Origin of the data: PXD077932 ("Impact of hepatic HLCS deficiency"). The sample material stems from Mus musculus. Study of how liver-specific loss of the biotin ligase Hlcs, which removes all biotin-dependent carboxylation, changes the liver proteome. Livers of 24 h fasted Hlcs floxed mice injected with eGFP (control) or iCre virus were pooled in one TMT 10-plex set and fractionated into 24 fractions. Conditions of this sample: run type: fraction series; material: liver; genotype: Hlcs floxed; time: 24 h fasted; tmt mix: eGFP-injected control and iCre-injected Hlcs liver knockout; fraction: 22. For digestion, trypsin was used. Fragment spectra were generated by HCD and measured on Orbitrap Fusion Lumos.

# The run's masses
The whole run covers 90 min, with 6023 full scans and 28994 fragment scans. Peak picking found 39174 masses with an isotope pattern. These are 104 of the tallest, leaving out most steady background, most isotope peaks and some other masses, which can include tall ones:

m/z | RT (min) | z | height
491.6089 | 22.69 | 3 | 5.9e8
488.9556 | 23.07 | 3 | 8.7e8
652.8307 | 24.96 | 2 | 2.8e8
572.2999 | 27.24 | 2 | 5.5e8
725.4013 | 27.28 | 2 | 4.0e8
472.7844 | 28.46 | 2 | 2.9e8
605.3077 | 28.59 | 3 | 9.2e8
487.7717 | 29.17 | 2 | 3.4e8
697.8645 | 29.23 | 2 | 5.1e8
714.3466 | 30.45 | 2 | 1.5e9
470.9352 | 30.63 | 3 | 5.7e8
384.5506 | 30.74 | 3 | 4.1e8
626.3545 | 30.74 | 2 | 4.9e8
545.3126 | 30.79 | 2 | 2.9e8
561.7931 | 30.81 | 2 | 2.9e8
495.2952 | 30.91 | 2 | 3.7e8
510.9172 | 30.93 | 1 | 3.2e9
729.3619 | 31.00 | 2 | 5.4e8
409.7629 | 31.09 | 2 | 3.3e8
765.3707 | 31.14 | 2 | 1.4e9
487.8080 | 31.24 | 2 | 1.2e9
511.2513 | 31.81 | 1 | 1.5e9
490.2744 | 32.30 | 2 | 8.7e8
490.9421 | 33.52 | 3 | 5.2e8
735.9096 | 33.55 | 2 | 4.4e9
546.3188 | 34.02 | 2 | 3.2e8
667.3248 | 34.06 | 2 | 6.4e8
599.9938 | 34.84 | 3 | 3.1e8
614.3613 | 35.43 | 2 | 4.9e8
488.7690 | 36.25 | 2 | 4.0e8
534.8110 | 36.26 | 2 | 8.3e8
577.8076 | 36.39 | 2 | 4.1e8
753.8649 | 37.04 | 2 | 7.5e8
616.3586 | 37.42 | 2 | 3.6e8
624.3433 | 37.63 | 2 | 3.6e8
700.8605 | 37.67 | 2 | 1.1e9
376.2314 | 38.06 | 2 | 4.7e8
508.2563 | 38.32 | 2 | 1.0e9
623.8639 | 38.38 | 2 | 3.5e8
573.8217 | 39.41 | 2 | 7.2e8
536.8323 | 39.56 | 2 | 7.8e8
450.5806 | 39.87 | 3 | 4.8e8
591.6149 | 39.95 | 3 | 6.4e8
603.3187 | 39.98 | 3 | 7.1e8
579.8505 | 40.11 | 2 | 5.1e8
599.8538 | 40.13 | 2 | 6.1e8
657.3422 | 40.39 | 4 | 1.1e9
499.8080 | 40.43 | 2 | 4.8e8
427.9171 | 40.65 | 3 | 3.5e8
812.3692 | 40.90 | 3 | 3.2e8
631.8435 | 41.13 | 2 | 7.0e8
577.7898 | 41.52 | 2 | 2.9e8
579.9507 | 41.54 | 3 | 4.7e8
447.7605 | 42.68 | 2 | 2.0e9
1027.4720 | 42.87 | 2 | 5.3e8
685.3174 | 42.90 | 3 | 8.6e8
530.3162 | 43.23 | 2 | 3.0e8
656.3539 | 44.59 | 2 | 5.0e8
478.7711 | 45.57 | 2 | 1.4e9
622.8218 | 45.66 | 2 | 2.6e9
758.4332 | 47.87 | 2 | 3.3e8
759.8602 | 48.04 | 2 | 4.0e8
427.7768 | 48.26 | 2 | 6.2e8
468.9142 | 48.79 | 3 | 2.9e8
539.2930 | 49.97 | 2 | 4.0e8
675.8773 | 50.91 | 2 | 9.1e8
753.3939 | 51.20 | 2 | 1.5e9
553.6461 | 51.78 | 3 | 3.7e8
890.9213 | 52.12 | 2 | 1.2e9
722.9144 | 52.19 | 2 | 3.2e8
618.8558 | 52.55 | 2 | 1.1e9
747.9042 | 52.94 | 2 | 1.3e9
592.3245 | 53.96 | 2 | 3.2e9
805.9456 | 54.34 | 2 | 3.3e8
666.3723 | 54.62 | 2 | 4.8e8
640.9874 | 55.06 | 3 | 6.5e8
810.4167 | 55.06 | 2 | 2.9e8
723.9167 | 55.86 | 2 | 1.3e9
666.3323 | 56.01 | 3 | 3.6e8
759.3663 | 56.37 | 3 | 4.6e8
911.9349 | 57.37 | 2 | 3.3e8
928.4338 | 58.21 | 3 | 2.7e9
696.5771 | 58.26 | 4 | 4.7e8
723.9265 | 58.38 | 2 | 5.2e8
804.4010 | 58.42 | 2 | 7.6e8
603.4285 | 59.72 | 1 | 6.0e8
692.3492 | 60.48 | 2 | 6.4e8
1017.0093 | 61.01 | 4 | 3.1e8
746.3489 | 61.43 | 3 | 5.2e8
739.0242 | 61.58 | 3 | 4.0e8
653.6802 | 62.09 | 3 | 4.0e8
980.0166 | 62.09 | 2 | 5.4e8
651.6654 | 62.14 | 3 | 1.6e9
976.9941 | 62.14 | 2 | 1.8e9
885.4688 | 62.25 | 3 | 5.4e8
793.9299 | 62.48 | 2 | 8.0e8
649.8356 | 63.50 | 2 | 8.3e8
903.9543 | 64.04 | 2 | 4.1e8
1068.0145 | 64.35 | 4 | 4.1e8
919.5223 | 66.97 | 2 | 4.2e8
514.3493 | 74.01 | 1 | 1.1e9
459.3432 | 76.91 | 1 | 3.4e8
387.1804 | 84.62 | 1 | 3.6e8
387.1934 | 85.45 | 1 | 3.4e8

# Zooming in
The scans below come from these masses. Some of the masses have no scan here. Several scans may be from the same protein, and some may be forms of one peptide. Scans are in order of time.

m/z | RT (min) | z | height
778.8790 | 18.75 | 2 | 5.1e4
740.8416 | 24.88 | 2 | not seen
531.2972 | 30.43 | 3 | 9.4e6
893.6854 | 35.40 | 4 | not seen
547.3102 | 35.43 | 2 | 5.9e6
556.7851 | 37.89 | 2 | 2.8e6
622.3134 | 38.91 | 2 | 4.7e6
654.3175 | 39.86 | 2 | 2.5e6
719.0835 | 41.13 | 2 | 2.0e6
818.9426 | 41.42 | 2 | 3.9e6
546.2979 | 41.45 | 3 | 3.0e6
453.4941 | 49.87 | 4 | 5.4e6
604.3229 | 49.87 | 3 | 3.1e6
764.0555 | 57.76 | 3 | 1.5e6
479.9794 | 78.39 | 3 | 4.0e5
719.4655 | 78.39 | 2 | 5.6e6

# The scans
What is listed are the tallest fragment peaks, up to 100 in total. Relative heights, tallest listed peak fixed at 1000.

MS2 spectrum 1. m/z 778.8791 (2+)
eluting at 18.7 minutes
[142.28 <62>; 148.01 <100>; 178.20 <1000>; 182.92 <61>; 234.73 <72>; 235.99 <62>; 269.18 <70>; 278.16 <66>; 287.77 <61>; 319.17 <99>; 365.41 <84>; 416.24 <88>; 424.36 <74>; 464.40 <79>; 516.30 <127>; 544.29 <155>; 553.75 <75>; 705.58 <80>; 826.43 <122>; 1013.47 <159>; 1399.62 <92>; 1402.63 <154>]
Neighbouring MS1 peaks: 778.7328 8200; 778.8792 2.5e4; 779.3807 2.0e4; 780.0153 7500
Fragment annotation: {"y(3)": 319.17, "y(10)": 1013.47, "b(2)": 416.24, "b(4)": 544.29, "b(7)": 826.43, "a(4)": 516.30}
Match: [TMT6plex]-GEGAPGQPAEDSGR
How sure: high, 90%
From: Forkhead box protein P4 (Foxp4, Q9DBY0)

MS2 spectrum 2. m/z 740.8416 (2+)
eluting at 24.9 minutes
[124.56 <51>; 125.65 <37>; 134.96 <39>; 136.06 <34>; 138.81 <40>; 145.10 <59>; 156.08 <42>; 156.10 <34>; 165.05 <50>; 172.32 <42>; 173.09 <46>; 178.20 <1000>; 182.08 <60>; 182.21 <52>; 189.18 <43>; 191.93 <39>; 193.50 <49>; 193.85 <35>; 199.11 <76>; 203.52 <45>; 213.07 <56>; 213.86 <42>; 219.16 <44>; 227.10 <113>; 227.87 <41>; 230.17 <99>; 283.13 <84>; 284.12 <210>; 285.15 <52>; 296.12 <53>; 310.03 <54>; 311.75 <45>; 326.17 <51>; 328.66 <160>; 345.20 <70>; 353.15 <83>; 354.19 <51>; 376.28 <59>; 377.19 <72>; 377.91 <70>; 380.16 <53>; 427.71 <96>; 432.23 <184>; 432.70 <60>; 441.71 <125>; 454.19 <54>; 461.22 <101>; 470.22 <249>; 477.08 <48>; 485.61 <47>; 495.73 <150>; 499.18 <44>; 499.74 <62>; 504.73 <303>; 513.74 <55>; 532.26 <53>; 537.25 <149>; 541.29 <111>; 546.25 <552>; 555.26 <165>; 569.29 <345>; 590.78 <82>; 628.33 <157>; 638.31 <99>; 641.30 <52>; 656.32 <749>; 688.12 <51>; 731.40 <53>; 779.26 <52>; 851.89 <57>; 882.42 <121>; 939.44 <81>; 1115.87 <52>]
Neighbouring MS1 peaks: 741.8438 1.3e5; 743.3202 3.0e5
Fragment annotation: {"y(1)": 182.08, "y(2)": 283.13, "b(1)": 345.20, "b(2)": 432.23, "b(3)": 569.29, "b(4)": 656.32, "b(6)": 882.42, "b(6)²⁺": 441.71, "b(7)": 939.44, "b(7)²⁺": 470.22, "b(8)²⁺": 513.74, "b(4)-H2O": 638.31, "b(6)-H2O²⁺": 432.70, "b(7)-H2O²⁺": 461.22, "b(8)-H2O²⁺": 504.73, "b(9)-H2O²⁺": 555.26, "b(10)-H2O²⁺": 590.78, "b(11)-H2O²⁺": 641.30, "a(3)": 541.29, "a(4)": 628.33, "internal PEG": 284.12, "tag ion": 230.17}
Match: [TMT6plex]-DSHSPEGSTATY
How sure: very high, 99%
From: Peroxisomal membrane protein PEX14 (Pex14, Q9R0A0)

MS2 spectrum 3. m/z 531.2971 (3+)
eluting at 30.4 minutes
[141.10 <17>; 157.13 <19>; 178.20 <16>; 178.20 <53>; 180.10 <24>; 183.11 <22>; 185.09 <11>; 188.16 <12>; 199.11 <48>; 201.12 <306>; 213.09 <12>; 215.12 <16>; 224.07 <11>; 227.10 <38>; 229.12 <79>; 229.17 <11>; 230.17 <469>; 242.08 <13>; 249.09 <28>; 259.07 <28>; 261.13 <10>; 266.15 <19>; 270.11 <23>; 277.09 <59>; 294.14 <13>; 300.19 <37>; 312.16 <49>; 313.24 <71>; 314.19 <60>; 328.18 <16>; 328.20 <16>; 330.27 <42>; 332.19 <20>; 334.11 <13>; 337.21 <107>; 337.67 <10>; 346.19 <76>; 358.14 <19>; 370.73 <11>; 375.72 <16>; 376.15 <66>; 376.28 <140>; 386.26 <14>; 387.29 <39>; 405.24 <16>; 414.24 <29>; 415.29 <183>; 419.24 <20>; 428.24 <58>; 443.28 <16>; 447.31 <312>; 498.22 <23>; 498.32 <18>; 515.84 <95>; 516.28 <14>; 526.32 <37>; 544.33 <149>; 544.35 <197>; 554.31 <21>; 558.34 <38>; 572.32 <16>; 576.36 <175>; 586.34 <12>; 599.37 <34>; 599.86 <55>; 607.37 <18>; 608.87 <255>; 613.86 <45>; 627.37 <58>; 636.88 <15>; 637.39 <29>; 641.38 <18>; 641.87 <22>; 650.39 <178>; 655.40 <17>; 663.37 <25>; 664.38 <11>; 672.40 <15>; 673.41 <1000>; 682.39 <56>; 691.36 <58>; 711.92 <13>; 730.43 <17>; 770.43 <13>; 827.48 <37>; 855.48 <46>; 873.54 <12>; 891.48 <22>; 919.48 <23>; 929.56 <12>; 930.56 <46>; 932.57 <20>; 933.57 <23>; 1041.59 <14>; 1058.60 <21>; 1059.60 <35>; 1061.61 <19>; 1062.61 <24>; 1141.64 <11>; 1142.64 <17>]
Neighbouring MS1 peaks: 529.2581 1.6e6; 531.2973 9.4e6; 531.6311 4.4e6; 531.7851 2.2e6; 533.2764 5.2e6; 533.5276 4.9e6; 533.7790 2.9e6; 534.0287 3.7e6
Fragment annotation: {"y(1)": 376.28, "y(2)": 447.31, "y(3)": 576.36, "y(4)": 673.41, "y(4)²⁺": 337.21, "y(5)²⁺": 515.84, "y(6)²⁺": 544.35, "y(7)²⁺": 608.87, "y(8)²⁺": 682.39, "b(2)": 229.12, "b(3)": 376.15, "b(6)": 919.48, "y(3)-H2O": 558.34, "y(4)-H2O": 655.40, "y(4)-H2O²⁺": 328.20, "y(7)-H2O²⁺": 599.86, "y(8)-CH4SO²⁺": 650.39, "b(3)-CH4SO": 312.16, "b(3)-H2O": 358.14, "b(5)-CH4SO": 498.22, "b(6)-CH4SO": 855.48, "a(2)": 201.12, "a(6)": 891.48, "internal PE-CO": 199.11, "internal PE": 227.10, "internal M[Oxidation]E-CO": 249.09, "internal M[Oxidation]E-H2O": 259.07, "internal LM[Oxidation]": 261.13, "internal M[Oxidation]E": 277.09, "internal M[Oxidation]EG": 334.11, "internal GK[TMT6plex]-CO": 387.29, "internal GK[TMT6plex]": 415.29, "internal EGK[TMT6plex]-H2O": 526.32, "internal EGK[TMT6plex]": 544.33, "internal EGK[TMT6plex]P": 641.38, "internal M[Oxidation]EGK[TMT6plex]": 691.36, "tag ion": 230.17}
Match: DLM[Oxidation]EGK[TMT6plex]PEAK[TMT6plex]
How sure: very high, 99%
From: Cytochrome c oxidase assembly protein COX19 (Cox19, Q8K0C8)

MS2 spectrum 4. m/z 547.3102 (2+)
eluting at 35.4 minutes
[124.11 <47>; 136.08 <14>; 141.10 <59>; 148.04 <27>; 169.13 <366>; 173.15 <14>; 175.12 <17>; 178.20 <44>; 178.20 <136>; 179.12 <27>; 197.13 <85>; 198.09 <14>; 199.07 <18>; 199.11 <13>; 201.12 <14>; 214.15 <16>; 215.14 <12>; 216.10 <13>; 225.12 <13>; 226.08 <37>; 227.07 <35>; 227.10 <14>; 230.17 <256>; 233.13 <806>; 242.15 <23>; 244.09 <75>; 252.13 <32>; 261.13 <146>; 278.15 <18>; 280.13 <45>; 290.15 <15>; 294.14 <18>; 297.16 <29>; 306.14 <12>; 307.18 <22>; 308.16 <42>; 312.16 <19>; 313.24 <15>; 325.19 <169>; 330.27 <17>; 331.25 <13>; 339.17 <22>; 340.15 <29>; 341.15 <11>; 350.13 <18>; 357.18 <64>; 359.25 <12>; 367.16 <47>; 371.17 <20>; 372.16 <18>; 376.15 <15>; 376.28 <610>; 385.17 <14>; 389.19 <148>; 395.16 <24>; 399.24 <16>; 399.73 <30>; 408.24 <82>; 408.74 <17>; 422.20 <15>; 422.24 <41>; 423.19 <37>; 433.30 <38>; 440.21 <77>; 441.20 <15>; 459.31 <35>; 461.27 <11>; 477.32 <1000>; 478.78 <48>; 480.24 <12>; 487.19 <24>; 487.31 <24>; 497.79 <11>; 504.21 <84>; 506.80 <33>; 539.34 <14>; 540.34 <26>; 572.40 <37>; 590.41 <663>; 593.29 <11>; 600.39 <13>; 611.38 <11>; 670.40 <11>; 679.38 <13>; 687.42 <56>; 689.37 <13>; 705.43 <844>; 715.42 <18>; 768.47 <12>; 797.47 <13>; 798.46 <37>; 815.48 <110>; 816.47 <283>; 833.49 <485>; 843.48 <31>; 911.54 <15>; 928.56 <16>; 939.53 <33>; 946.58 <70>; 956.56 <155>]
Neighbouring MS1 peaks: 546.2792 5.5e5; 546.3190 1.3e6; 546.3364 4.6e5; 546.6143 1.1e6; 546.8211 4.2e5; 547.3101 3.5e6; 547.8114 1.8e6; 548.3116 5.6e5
Fragment annotation: {"y(1)": 376.28, "y(2)": 477.32, "y(3)": 590.41, "y(4)": 705.43, "y(5)": 833.49, "y(6)": 946.58, "b(2)": 261.13, "b(3)": 389.19, "b(4)": 504.21, "y(1)-NH3": 359.25, "y(2)-H2O": 459.31, "y(3)-H2O": 572.40, "y(4)-H2O": 687.42, "y(5)-H2O": 815.48, "y(5)-NH3": 816.47, "y(5)-H2O²⁺": 408.24, "y(5)-NH3²⁺": 408.74, "y(6)-H2O": 928.56, "b(2)-CH4SO": 197.13, "b(3)-CH4SO": 325.19, "b(3)-H2O": 371.17, "b(3)-NH3": 372.16, "b(4)-CH4SO": 440.21, "b(4)-NH3": 487.19, "a(2)": 233.13, "internal LQ-CO": 214.15, "internal LT": 215.14, "internal QD-CO": 216.10, "internal LQ": 242.15, "internal QD": 244.09, "internal LQD": 357.18, "tag ion": 230.17}
Match: M[Oxidation]LQDLTK[TMT6plex]
How sure: very high, 99%
From: Glutamine-dependent NAD(+) synthetase (Nadsyn1, Q711T7)

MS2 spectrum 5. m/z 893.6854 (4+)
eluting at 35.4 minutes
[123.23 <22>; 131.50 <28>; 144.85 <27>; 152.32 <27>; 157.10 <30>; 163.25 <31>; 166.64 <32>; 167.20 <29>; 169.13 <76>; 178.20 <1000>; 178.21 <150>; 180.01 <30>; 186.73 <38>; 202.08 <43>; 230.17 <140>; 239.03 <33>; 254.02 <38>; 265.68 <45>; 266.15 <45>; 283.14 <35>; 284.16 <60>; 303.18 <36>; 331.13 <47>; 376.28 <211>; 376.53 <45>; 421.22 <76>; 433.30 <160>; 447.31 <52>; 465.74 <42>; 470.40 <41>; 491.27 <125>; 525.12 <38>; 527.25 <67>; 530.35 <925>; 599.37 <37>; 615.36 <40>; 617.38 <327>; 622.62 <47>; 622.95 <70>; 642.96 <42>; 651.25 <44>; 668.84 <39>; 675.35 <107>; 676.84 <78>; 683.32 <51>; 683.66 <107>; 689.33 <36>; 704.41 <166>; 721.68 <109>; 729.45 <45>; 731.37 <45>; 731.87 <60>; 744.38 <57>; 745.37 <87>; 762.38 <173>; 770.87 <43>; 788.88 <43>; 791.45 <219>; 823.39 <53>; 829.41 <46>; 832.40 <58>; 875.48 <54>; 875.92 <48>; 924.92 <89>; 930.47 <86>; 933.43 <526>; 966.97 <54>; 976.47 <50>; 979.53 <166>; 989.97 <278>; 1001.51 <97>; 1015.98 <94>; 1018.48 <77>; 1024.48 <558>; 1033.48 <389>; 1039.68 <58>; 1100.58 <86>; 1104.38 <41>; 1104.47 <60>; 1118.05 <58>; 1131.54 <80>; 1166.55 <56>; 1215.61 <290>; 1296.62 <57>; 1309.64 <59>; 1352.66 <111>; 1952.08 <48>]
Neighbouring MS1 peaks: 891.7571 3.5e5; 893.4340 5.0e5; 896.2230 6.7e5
Fragment annotation: {"y(1)": 376.28, "y(2)": 433.30, "y(3)": 530.35, "y(3)²⁺": 265.68, "y(4)": 617.38, "y(5)": 704.41, "y(6)": 791.45, "y(8)": 979.53, "y(11)": 1309.64, "y(29)⁴⁺": 770.87, "b(3)": 491.27, "b(5)": 675.35, "b(6)": 762.38, "b(8)": 930.47, "b(9)": 1001.51, "b(10)": 1100.58, "b(11)": 1215.61, "b(12)": 1352.66, "b(12)²⁺": 676.84, "b(13)²⁺": 745.37, "b(14)²⁺": 788.88, "b(15)²⁺": 832.40, "b(16)²⁺": 875.92, "b(17)²⁺": 933.43, "b(17)³⁺": 622.62, "b(18)²⁺": 989.97, "b(19)²⁺": 1033.48, "b(19)³⁺": 689.33, "b(20)³⁺": 721.68, "b(21)²⁺": 1131.54, "y(4)-H2O": 599.37, "b(6)-H2O": 744.38, "b(15)-H2O²⁺": 823.39, "b(19)-H2O²⁺": 1024.48, "b(22)-NH3²⁺": 1166.55, "internal SN": 202.08, "internal SPV-H2O": 266.15, "internal SPV": 284.16, "internal SNE": 331.13, "internal PVSNE": 527.25, "tag ion": 230.17, "b(17)³⁺+i": 622.95}
Match: [TMT6plex]-SSSPSSPAAVN[Deamidated]HHSSSDISPVSNESTSSSPGK[TMT6plex] with an M+1 precursor
How sure: high, 90%
From: Peroxisomal membrane protein PEX14 (Pex14, Q9R0A0)

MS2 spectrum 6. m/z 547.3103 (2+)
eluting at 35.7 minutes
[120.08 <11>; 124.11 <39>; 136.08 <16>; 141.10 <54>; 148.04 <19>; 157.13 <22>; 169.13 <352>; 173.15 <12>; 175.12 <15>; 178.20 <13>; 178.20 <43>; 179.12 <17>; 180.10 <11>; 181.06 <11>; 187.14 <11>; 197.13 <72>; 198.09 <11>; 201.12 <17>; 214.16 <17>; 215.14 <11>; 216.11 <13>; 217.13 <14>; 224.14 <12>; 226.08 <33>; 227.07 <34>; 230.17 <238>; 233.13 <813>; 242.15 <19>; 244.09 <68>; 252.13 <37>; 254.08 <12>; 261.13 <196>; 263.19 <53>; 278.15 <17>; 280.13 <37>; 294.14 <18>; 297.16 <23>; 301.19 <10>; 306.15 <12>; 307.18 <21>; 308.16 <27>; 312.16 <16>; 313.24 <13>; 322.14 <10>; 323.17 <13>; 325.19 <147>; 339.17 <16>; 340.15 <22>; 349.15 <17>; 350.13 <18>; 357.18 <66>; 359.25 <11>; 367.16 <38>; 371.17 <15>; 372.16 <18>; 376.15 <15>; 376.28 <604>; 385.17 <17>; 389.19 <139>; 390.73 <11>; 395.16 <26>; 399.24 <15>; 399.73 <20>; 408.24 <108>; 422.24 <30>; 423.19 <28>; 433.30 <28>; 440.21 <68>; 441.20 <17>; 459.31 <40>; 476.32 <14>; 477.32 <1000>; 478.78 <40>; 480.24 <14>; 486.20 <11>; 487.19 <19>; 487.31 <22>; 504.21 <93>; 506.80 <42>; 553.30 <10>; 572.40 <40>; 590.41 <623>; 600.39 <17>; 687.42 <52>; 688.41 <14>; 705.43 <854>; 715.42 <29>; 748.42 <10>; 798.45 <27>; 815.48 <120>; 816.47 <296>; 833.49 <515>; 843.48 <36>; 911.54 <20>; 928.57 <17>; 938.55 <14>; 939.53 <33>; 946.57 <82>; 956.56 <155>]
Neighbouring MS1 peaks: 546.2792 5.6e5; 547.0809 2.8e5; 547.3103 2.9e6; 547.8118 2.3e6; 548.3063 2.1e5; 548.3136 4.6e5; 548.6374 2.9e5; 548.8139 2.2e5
Same precursor as scan 4 and at about the same time. Shared peaks include scan 4's b(3), b(4), y(1), y(2), y(3), y(4), y(5) and y(6).
Fragment annotation: {"y(1)": 376.28, "y(2)": 477.32, "y(3)": 590.41, "y(4)": 705.43, "y(5)": 833.49, "y(6)": 946.57, "b(2)": 261.13, "b(3)": 389.19, "b(4)": 504.21, "y(1)-NH3": 359.25, "y(2)-H2O": 459.31, "y(3)-H2O": 572.40, "y(4)-H2O": 687.42, "y(4)-NH3": 688.41, "y(5)-H2O": 815.48, "y(5)-NH3": 816.47, "y(5)-H2O²⁺": 408.24, "y(6)-H2O": 928.57, "b(2)-CH4SO": 197.13, "b(3)-CH4SO": 325.19, "b(3)-H2O": 371.17, "b(3)-NH3": 372.16, "b(4)-CH4SO": 440.21, "b(4)-H2O": 486.20, "b(4)-NH3": 487.19, "b(5)-CH4SO": 553.30, "a(2)": 233.13, "internal LT-CO": 187.14, "internal LQ-CO": 214.16, "internal LT": 215.14, "internal LQ": 242.15, "internal QD": 244.09, "internal LQD": 357.18, "tag ion": 230.17}
Match: M[Oxidation]LQDLTK[TMT6plex]
How sure: very high, 99%
From: Glutamine-dependent NAD(+) synthetase (Nadsyn1, Q711T7)

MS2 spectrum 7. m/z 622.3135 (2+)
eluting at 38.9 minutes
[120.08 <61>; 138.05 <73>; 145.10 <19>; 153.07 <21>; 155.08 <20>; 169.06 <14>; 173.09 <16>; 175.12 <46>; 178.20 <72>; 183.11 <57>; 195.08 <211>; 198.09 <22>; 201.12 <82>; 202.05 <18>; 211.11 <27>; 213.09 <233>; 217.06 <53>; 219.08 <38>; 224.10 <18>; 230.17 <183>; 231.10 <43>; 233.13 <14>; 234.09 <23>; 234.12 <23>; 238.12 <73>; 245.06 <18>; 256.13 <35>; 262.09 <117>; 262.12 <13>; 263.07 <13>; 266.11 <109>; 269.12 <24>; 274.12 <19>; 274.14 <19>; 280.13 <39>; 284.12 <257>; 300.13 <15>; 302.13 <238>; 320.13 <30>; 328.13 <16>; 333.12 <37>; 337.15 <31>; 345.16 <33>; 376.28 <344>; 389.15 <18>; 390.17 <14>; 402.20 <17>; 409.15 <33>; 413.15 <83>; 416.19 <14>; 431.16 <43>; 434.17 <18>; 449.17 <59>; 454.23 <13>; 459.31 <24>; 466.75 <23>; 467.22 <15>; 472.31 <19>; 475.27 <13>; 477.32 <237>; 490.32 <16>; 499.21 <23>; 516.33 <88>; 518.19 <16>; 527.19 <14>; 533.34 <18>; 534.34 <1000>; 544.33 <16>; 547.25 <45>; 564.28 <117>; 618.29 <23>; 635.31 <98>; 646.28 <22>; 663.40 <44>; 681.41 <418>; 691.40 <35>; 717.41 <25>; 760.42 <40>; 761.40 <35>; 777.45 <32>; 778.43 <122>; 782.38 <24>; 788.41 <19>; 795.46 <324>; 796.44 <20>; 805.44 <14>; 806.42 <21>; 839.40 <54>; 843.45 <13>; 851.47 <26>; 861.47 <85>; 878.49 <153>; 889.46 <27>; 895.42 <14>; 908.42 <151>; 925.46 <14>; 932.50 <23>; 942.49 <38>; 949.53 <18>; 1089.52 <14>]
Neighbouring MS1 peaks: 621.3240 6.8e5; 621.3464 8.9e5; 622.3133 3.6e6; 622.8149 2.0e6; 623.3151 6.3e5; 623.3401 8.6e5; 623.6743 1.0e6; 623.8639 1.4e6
Fragment annotation: {"y(1)": 376.28, "y(2)": 477.32, "y(3)": 534.34, "y(4)": 681.41, "y(5)": 795.46, "y(6)": 942.49, "b(2)": 231.10, "b(3)": 302.13, "b(4)": 449.17, "y(2)-H2O": 459.31, "y(3)-H2O": 516.33, "y(4)-H2O": 663.40, "y(5)-H2O": 777.45, "y(5)-NH3": 778.43, "y(6)-CH4SO": 878.49, "y(6)-NH3": 925.46, "y(7)-CH4SO": 949.53, "b(2)-H2O": 213.09, "b(3)-H2O": 284.12, "b(4)-H2O": 431.16, "b(5)-CH4SO": 499.21, "b(6)-CH4SO": 646.28, "a(3)": 274.14, "internal TA-CO": 145.10, "internal TA-H2O": 155.08, "internal TA": 173.09, "internal AM[Oxidation]": 219.08, "internal M[Oxidation]N-CO": 234.09, "internal NF-CO": 234.12, "internal M[Oxidation]N": 262.09, "internal NF": 262.12, "internal TAM[Oxidation]": 320.13, "internal AM[Oxidation]N": 333.12, "internal M[Oxidation]NF": 409.15, "internal TAM[Oxidation]N": 434.17, "imm(F)": 120.08, "tag ion": 230.17}
Match: [Acetyl]-STAM[Oxidation]NFGTK[TMT6plex]
How sure: very high, 99%
From: Cytochrome c oxidase assembly protein COX19 (Cox19, Q8K0C8)

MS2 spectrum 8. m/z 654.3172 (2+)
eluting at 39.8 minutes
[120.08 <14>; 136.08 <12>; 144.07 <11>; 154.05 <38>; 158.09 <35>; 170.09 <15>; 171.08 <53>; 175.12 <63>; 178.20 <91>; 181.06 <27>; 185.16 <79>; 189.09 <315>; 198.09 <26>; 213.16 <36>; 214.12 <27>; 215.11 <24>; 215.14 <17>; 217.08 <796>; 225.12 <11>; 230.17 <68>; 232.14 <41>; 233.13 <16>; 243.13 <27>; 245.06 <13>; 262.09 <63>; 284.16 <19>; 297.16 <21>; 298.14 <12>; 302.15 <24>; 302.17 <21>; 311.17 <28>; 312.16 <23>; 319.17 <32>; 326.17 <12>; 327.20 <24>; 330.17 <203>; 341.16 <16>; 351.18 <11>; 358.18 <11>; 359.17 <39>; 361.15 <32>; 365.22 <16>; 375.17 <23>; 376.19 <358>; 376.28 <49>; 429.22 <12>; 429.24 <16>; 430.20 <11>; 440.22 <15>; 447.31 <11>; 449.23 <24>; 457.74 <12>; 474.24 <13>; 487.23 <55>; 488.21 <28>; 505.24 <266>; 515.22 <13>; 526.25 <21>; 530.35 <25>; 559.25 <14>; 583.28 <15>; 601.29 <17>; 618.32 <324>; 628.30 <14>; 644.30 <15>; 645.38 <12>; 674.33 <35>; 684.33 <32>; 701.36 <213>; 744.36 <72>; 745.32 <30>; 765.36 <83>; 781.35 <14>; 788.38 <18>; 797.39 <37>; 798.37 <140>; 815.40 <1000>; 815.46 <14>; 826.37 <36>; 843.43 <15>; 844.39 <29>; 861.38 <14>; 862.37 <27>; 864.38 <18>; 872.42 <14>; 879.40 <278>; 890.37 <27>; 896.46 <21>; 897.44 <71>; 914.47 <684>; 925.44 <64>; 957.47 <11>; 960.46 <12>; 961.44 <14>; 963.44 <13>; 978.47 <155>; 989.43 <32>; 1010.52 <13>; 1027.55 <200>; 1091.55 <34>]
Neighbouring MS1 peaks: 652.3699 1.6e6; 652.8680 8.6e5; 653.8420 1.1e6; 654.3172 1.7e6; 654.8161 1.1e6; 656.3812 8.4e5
Fragment annotation: {"y(1)": 175.12, "y(2)": 232.14, "y(3)": 319.17, "y(4)": 376.19, "y(5)": 505.24, "y(6)": 618.32, "y(7)": 765.36, "y(8)": 879.40, "y(9)": 978.47, "y(10)": 1091.55, "b(2)": 217.08, "b(3)": 330.17, "b(4)": 429.24, "y(1)-NH3": 158.09, "y(2)-NH3": 215.11, "y(3)-NH3": 302.15, "y(4)-H2O": 358.18, "y(4)-NH3": 359.17, "y(5)-H2O": 487.23, "y(5)-NH3": 488.21, "y(6)-NH3": 601.29, "y(7)-CH4SO": 701.36, "y(8)-CH4SO": 815.40, "y(8)-H2O": 861.38, "y(8)-NH3": 862.37, "y(9)-CH4SO": 914.47, "y(9)-H2O": 960.46, "y(9)-NH3": 961.44, "y(10)-CH4SO": 1027.55, "b(3)-H2O": 312.16, "b(5)-NH3": 526.25, "a(2)": 189.09, "a(3)": 302.17, "internal IV-CO": 185.16, "internal IV": 213.16, "internal VN": 214.12, "internal EI-CO": 215.14, "internal EI-H2O": 225.12, "internal EI": 243.13, "internal NM[Oxidation]": 262.09, "internal IVN": 327.20, "internal VNM[Oxidation]": 361.15, "internal NM[Oxidation]L": 375.17, "internal IVNM[Oxidation]": 474.24}
Match: SEIVNM[Oxidation]LEGSGR
How sure: very high, 99%
From: Ankyrin-1 (Ank1, Q02357)

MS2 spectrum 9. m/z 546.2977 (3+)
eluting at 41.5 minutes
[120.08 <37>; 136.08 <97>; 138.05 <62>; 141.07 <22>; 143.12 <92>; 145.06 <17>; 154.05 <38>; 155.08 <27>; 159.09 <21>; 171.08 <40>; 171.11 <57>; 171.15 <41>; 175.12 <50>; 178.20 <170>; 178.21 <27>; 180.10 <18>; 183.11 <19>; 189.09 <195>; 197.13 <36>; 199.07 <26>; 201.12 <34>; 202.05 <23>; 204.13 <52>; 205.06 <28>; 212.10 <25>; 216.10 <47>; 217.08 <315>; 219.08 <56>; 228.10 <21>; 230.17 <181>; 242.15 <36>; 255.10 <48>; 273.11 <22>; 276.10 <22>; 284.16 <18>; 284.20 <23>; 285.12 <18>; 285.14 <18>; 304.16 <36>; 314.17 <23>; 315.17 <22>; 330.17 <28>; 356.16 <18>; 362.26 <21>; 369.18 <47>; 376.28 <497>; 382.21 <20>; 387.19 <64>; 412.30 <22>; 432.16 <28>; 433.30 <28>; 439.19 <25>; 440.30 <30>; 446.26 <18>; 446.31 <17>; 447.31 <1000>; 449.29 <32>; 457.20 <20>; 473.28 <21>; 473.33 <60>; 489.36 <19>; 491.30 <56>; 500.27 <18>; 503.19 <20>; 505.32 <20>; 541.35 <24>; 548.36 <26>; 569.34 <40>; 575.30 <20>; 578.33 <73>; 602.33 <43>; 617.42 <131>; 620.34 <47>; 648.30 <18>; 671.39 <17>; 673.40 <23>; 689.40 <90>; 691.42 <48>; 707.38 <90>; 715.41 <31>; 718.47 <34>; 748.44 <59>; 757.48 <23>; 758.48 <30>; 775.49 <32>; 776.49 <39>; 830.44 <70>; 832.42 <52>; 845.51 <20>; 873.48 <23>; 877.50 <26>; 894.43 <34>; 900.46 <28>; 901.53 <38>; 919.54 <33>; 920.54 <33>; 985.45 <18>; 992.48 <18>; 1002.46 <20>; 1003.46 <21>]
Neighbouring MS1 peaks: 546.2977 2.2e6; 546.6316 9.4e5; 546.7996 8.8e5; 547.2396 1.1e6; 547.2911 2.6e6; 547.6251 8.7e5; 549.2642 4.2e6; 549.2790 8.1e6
Fragment annotation: {"y(1)": 376.28, "y(2)": 447.31, "y(4)": 617.42, "y(5)": 718.47, "y(6)": 775.49, "y(8)": 919.54, "b(2)": 217.08, "b(3)": 330.17, "b(4)": 387.19, "b(5)": 500.27, "y(6)-H2O": 757.48, "y(8)-H2O": 901.53, "b(2)-H2O": 199.07, "b(4)-H2O": 369.18, "b(11)-H2O": 1002.46, "a(2)": 189.09, "internal IG-CO": 143.12, "internal GS": 145.06, "internal IG": 171.11, "internal M[Oxidation]G": 205.06, "internal AM[Oxidation]": 219.08, "internal GIA": 242.15, "internal AM[Oxidation]G": 276.10, "internal IGI": 284.20, "tag ion": 230.17, "y(8)+i": 920.54, "b(11)-H2O+i": 1003.46}
Match: SEIGIAM[Oxidation]GSGTAVAK[TMT6plex]
How sure: very high, 99%
From: Sarcoplasmic/endoplasmic reticulum calcium ATPase 2 (Atp2a2, O55143)

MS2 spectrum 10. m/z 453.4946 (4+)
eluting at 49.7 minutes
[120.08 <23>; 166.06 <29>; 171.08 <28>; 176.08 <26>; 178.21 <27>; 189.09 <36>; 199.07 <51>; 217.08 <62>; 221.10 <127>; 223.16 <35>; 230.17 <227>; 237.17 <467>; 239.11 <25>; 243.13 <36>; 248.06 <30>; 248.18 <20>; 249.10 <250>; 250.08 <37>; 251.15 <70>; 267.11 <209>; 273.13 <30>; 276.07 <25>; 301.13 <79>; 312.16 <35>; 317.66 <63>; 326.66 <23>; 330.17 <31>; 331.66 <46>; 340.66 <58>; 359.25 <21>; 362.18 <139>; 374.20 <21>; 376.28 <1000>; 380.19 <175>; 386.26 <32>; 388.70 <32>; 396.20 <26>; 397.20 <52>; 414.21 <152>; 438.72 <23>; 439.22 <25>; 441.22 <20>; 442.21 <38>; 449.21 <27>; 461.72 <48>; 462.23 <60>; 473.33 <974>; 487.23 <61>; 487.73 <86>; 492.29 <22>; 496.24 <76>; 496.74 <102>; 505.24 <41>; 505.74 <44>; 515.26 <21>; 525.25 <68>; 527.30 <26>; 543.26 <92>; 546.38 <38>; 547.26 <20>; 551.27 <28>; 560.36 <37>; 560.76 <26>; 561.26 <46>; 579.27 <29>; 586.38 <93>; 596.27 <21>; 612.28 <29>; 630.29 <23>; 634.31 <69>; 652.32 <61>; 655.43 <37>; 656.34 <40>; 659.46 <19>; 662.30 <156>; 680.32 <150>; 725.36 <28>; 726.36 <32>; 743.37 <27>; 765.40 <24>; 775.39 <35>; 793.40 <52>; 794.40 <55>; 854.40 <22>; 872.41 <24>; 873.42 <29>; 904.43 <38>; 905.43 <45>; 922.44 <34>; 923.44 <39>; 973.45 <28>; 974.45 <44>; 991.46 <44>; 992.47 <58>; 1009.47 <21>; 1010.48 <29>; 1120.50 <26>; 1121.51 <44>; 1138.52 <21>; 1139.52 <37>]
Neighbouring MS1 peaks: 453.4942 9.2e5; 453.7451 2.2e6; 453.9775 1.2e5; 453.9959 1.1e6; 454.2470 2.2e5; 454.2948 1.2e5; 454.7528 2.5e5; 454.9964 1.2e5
Fragment annotation: {"y(1)": 376.28, "y(2)": 473.33, "y(2)²⁺": 237.17, "y(3)": 560.36, "b(2)": 267.11, "b(3)": 380.19, "b(4)": 543.26, "b(5)": 680.32, "b(5)²⁺": 340.66, "b(6)": 793.40, "b(6)²⁺": 397.20, "b(7)": 922.44, "b(7)²⁺": 461.72, "b(8)": 1009.47, "b(8)²⁺": 505.24, "b(9)": 1138.52, "y(1)-NH3": 359.25, "y(4)-H2O": 655.43, "b(2)-H2O": 249.10, "b(3)-H2O": 362.18, "b(4)-H2O": 525.25, "b(5)-H2O": 662.30, "b(5)-H2O²⁺": 331.66, "b(6)-H2O": 775.39, "b(7)-H2O": 904.43, "b(8)-H2O": 991.46, "b(8)-H2O²⁺": 496.24, "b(9)-H2O": 1120.50, "b(9)-H2O²⁺": 560.76, "a(2)": 239.11, "a(4)": 515.26, "a(5)": 652.32, "a(6)": 765.40, "internal ES-CO": 189.09, "internal ES-H2O": 199.07, "internal ES": 217.08, "internal HL-CO": 223.16, "internal LE": 243.13, "internal HL": 251.15, "internal YH-CO": 273.13, "internal YH": 301.13, "internal LES-H2O": 312.16, "internal LES": 330.17, "internal HLY": 414.21, "internal LYHL": 527.30, "internal HLYH": 551.27, "tag ion": 230.17, "b(8)²⁺+i": 505.74, "b(7)+i": 923.44}
Match: EHLYHLESELSPK[TMT6plex]
How sure: very high, 99%
From: MYG1 exonuclease (Myg1, Q9JK81)

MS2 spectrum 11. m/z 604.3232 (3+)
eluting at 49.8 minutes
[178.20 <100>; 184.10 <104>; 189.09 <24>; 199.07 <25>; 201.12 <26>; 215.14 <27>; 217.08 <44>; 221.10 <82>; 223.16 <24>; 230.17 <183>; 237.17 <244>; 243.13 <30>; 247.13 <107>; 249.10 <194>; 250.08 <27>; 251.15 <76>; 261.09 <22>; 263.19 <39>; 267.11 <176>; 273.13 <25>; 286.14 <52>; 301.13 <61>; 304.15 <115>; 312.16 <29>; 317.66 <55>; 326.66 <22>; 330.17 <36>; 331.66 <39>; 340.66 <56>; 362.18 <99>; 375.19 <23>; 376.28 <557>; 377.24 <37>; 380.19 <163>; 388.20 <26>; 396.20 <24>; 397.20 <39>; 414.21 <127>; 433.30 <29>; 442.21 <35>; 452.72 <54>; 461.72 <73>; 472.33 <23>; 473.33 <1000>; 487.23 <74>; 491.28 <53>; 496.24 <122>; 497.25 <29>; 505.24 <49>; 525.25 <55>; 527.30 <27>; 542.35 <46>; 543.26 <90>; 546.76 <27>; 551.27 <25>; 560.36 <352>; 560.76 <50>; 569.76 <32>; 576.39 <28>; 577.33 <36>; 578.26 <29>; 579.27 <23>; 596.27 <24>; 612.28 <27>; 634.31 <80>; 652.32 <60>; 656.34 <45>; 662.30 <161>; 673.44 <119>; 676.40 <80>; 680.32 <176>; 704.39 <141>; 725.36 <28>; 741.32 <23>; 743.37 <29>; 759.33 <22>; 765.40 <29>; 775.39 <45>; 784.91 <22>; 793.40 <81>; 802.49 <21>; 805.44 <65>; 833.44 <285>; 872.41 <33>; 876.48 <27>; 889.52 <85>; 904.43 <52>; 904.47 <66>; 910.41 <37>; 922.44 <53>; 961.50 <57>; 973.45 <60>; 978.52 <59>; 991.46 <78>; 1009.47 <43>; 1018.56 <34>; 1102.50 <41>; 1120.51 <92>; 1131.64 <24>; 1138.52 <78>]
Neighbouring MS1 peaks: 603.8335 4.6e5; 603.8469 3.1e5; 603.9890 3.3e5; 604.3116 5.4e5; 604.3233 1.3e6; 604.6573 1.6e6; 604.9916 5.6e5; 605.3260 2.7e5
The same neutral mass as scan 10, in a different charge state and at about the same time. Shared peaks include that scan's b(7)²⁺, b(8), b(8)²⁺, b(9), y(1), y(2), y(2)²⁺ and y(3).
Fragment annotation: {"y(1)": 376.28, "y(2)": 473.33, "y(2)²⁺": 237.17, "y(3)": 560.36, "y(4)": 673.44, "y(5)": 802.49, "y(6)": 889.52, "y(7)": 1018.56, "y(8)": 1131.64, "b(2)": 267.11, "b(3)": 380.19, "b(4)": 543.26, "b(5)": 680.32, "b(5)²⁺": 340.66, "b(6)": 793.40, "b(6)²⁺": 397.20, "b(7)": 922.44, "b(7)²⁺": 461.72, "b(8)": 1009.47, "b(8)²⁺": 505.24, "b(9)": 1138.52, "b(9)²⁺": 569.76, "y(3)-H2O": 542.35, "b(2)-H2O": 249.10, "b(3)-H2O": 362.18, "b(4)-H2O": 525.25, "b(5)-H2O": 662.30, "b(5)-H2O²⁺": 331.66, "b(6)-H2O": 775.39, "b(6)-H2O²⁺": 388.20, "b(7)-H2O": 904.43, "b(7)-H2O²⁺": 452.72, "b(8)-H2O": 991.46, "b(8)-H2O²⁺": 496.24, "b(9)-H2O": 1120.51, "b(9)-H2O²⁺": 560.76, "a(5)": 652.32, "a(6)": 765.40, "internal ES-CO": 189.09, "internal ES-H2O": 199.07, "internal LS": 201.12, "internal LE-CO": 215.14, "internal ES": 217.08, "internal HL-CO": 223.16, "internal LE": 243.13, "internal HL": 251.15, "internal YH-CO": 273.13, "internal YH": 301.13, "internal LES-H2O": 312.16, "internal LES": 330.17, "internal HLY": 414.21, "internal LYHL": 527.30, "internal HLYH": 551.27, "tag ion": 230.17}
Match: EHLYHLESELSPK[TMT6plex]
How sure: very high, 99%
From: MYG1 exonuclease (Myg1, Q9JK81)

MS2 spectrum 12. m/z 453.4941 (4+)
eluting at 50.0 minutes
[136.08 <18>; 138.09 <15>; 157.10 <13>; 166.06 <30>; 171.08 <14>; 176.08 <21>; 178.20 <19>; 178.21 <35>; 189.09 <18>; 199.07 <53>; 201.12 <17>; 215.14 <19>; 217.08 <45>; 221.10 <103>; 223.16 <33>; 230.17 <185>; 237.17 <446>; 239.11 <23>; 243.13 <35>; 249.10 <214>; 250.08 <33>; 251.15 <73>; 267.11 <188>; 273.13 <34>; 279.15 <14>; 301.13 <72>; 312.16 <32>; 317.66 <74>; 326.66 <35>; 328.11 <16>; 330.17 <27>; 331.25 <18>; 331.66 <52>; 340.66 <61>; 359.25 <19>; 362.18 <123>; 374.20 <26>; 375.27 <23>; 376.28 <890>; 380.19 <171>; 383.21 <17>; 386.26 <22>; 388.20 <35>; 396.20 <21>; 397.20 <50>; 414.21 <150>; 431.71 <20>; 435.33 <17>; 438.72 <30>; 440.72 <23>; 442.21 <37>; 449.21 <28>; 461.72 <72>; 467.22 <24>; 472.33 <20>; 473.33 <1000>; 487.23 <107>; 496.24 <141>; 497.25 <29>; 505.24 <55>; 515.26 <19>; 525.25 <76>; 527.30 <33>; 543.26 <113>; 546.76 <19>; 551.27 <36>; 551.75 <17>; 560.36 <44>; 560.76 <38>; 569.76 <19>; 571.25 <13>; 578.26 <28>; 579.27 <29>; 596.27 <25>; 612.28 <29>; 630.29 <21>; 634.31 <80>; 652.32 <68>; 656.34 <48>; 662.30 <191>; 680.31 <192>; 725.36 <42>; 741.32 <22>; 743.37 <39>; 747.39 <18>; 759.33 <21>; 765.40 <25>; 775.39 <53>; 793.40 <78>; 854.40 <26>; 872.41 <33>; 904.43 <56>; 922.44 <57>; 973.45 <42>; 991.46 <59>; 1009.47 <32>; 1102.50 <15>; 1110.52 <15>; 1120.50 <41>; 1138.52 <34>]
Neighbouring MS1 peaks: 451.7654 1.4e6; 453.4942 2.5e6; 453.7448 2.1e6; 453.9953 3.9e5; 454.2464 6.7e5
Same neutral mass as scan 11, at another charge and at about the same time. Shared peaks include scan 11's b(8), b(8)²⁺, b(9), b(9)²⁺, y(1), y(2), y(2)²⁺ and y(3).
Fragment annotation: {"y(1)": 376.28, "y(2)": 473.33, "y(2)²⁺": 237.17, "y(3)": 560.36, "b(2)": 267.11, "b(3)": 380.19, "b(4)": 543.26, "b(5)": 680.31, "b(5)²⁺": 340.66, "b(6)": 793.40, "b(6)²⁺": 397.20, "b(7)": 922.44, "b(7)²⁺": 461.72, "b(8)": 1009.47, "b(8)²⁺": 505.24, "b(9)": 1138.52, "b(9)²⁺": 569.76, "y(1)-NH3": 359.25, "b(2)-H2O": 249.10, "b(3)-H2O": 362.18, "b(4)-H2O": 525.25, "b(5)-H2O": 662.30, "b(5)-H2O²⁺": 331.66, "b(6)-H2O": 775.39, "b(6)-H2O²⁺": 388.20, "b(7)-H2O": 904.43, "b(8)-H2O": 991.46, "b(8)-H2O²⁺": 496.24, "b(9)-H2O": 1120.50, "b(9)-H2O²⁺": 560.76, "a(2)": 239.11, "a(4)": 515.26, "a(5)": 652.32, "a(6)": 765.40, "a(9)": 1110.52, "internal ES-CO": 189.09, "internal ES-H2O": 199.07, "internal LS": 201.12, "internal LE-CO": 215.14, "internal ES": 217.08, "internal HL-CO": 223.16, "internal LE": 243.13, "internal HL": 251.15, "internal YH-CO": 273.13, "internal YH": 301.13, "internal LES-H2O": 312.16, "internal LES": 330.17, "internal HLY": 414.21, "internal HLES": 467.22, "internal LYHL": 527.30, "internal HLYH": 551.27, "imm(Y)": 136.08, "tag ion": 230.17}
Match: EHLYHLESELSPK[TMT6plex]
How sure: very high, 99%
From: MYG1 exonuclease (Myg1, Q9JK81)

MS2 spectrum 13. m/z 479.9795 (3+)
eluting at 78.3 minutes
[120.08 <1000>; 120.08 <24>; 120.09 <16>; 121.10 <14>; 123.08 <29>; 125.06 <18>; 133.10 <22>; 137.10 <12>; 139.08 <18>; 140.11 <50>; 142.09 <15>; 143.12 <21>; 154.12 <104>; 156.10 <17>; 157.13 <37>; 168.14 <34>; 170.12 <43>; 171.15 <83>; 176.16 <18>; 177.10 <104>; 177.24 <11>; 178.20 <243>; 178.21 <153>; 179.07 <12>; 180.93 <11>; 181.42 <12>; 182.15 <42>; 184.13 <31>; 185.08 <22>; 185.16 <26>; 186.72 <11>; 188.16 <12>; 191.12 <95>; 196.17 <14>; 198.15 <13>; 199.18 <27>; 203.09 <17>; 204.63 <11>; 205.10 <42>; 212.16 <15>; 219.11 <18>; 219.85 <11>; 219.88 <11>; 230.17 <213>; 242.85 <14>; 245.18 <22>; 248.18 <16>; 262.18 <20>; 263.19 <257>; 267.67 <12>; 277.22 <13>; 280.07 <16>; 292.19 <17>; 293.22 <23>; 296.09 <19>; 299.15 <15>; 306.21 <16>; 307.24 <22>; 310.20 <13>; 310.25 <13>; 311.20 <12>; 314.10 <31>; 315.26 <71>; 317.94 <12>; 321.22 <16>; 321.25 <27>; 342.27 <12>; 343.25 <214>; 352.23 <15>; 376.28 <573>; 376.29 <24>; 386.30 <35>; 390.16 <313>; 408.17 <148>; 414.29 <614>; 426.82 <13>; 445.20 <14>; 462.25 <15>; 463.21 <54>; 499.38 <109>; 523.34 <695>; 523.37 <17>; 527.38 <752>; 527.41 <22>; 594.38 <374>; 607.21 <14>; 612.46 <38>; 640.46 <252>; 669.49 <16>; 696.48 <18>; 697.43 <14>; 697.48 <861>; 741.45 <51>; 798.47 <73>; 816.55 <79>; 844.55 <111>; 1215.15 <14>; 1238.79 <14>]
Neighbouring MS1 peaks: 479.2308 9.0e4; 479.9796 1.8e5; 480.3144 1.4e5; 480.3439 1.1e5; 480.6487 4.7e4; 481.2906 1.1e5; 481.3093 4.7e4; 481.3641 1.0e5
Fragment annotation: {"y(1)": 376.28, "y(2)": 523.34, "y(2)²⁺": 262.18, "y(3)": 594.38, "y(4)": 741.45, "y(5)": 798.47, "b(1)": 343.25, "b(2)": 414.29, "b(3)": 527.38, "b(4)": 640.46, "b(5)": 697.48, "b(6)": 844.55, "a(1)": 315.26, "a(2)": 386.30, "a(3)": 499.38, "a(4)": 612.46, "a(5)": 669.49, "a(6)": 816.55, "internal GF-CO": 177.10, "internal FA-CO": 191.12, "internal GF": 205.10, "internal FA": 219.11, "imm(F)": 120.08, "tag ion": 230.17}
Match: [TMT6plex]-IAILGFAFK[TMT6plex]
How sure: very high, 99%
From: UDP-glucose 6-dehydrogenase (Ugdh, O70475)

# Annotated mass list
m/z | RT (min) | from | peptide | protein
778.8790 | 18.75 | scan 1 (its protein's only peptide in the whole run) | [TMT6plex]-GEGAPGQPAEDSGR | Foxp4 (rests on one peptide)
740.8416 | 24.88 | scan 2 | [TMT6plex]-DSHSPEGSTATY | Pex14
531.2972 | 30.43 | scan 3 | DLM[Oxidation]EGK[TMT6plex]PEAK[TMT6plex] | Cox19
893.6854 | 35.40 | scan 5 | [TMT6plex]-SSSPSSPAAVN[Deamidated]HHSSSDISPVSNESTSSSPGK[TMT6plex] with an M+1 precursor | Pex14
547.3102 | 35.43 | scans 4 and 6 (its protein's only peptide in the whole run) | M[Oxidation]LQDLTK[TMT6plex] | Nadsyn1 (rests on one peptide)
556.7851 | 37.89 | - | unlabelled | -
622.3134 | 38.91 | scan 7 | [Acetyl]-STAM[Oxidation]NFGTK[TMT6plex] | Cox19
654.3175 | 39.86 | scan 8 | SEIVNM[Oxidation]LEGSGR | Ank1
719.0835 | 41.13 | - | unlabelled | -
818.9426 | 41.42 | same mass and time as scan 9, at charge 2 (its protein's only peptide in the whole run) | SEIGIAM[Oxidation]GSGTAVAK[TMT6plex] | Atp2a2 (rests on one peptide)
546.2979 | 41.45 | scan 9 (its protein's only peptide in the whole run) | SEIGIAM[Oxidation]GSGTAVAK[TMT6plex] | Atp2a2 (rests on one peptide)
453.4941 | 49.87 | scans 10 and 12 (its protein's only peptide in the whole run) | EHLYHLESELSPK[TMT6plex] | Myg1 (rests on one peptide)
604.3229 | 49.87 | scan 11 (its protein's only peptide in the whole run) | EHLYHLESELSPK[TMT6plex] | Myg1 (rests on one peptide)
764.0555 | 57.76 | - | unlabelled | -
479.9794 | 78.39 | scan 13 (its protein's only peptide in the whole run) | [TMT6plex]-IAILGFAFK[TMT6plex] | Ugdh (rests on one peptide)
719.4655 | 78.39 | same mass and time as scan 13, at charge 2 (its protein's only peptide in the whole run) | [TMT6plex]-IAILGFAFK[TMT6plex] | Ugdh (rests on one peptide)

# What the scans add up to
- Scans 2 and 5: 2 peptides of Peroxisomal membrane protein PEX14 (Pex14, Q9R0A0). These scans cover residues 247-290 of its 376 residues.
- Scans 3 and 7: 2 peptides of Cytochrome c oxidase assembly protein COX19 (Cox19, Q8K0C8). These scans cover residues 2-10 and 80-89 of its 92 residues.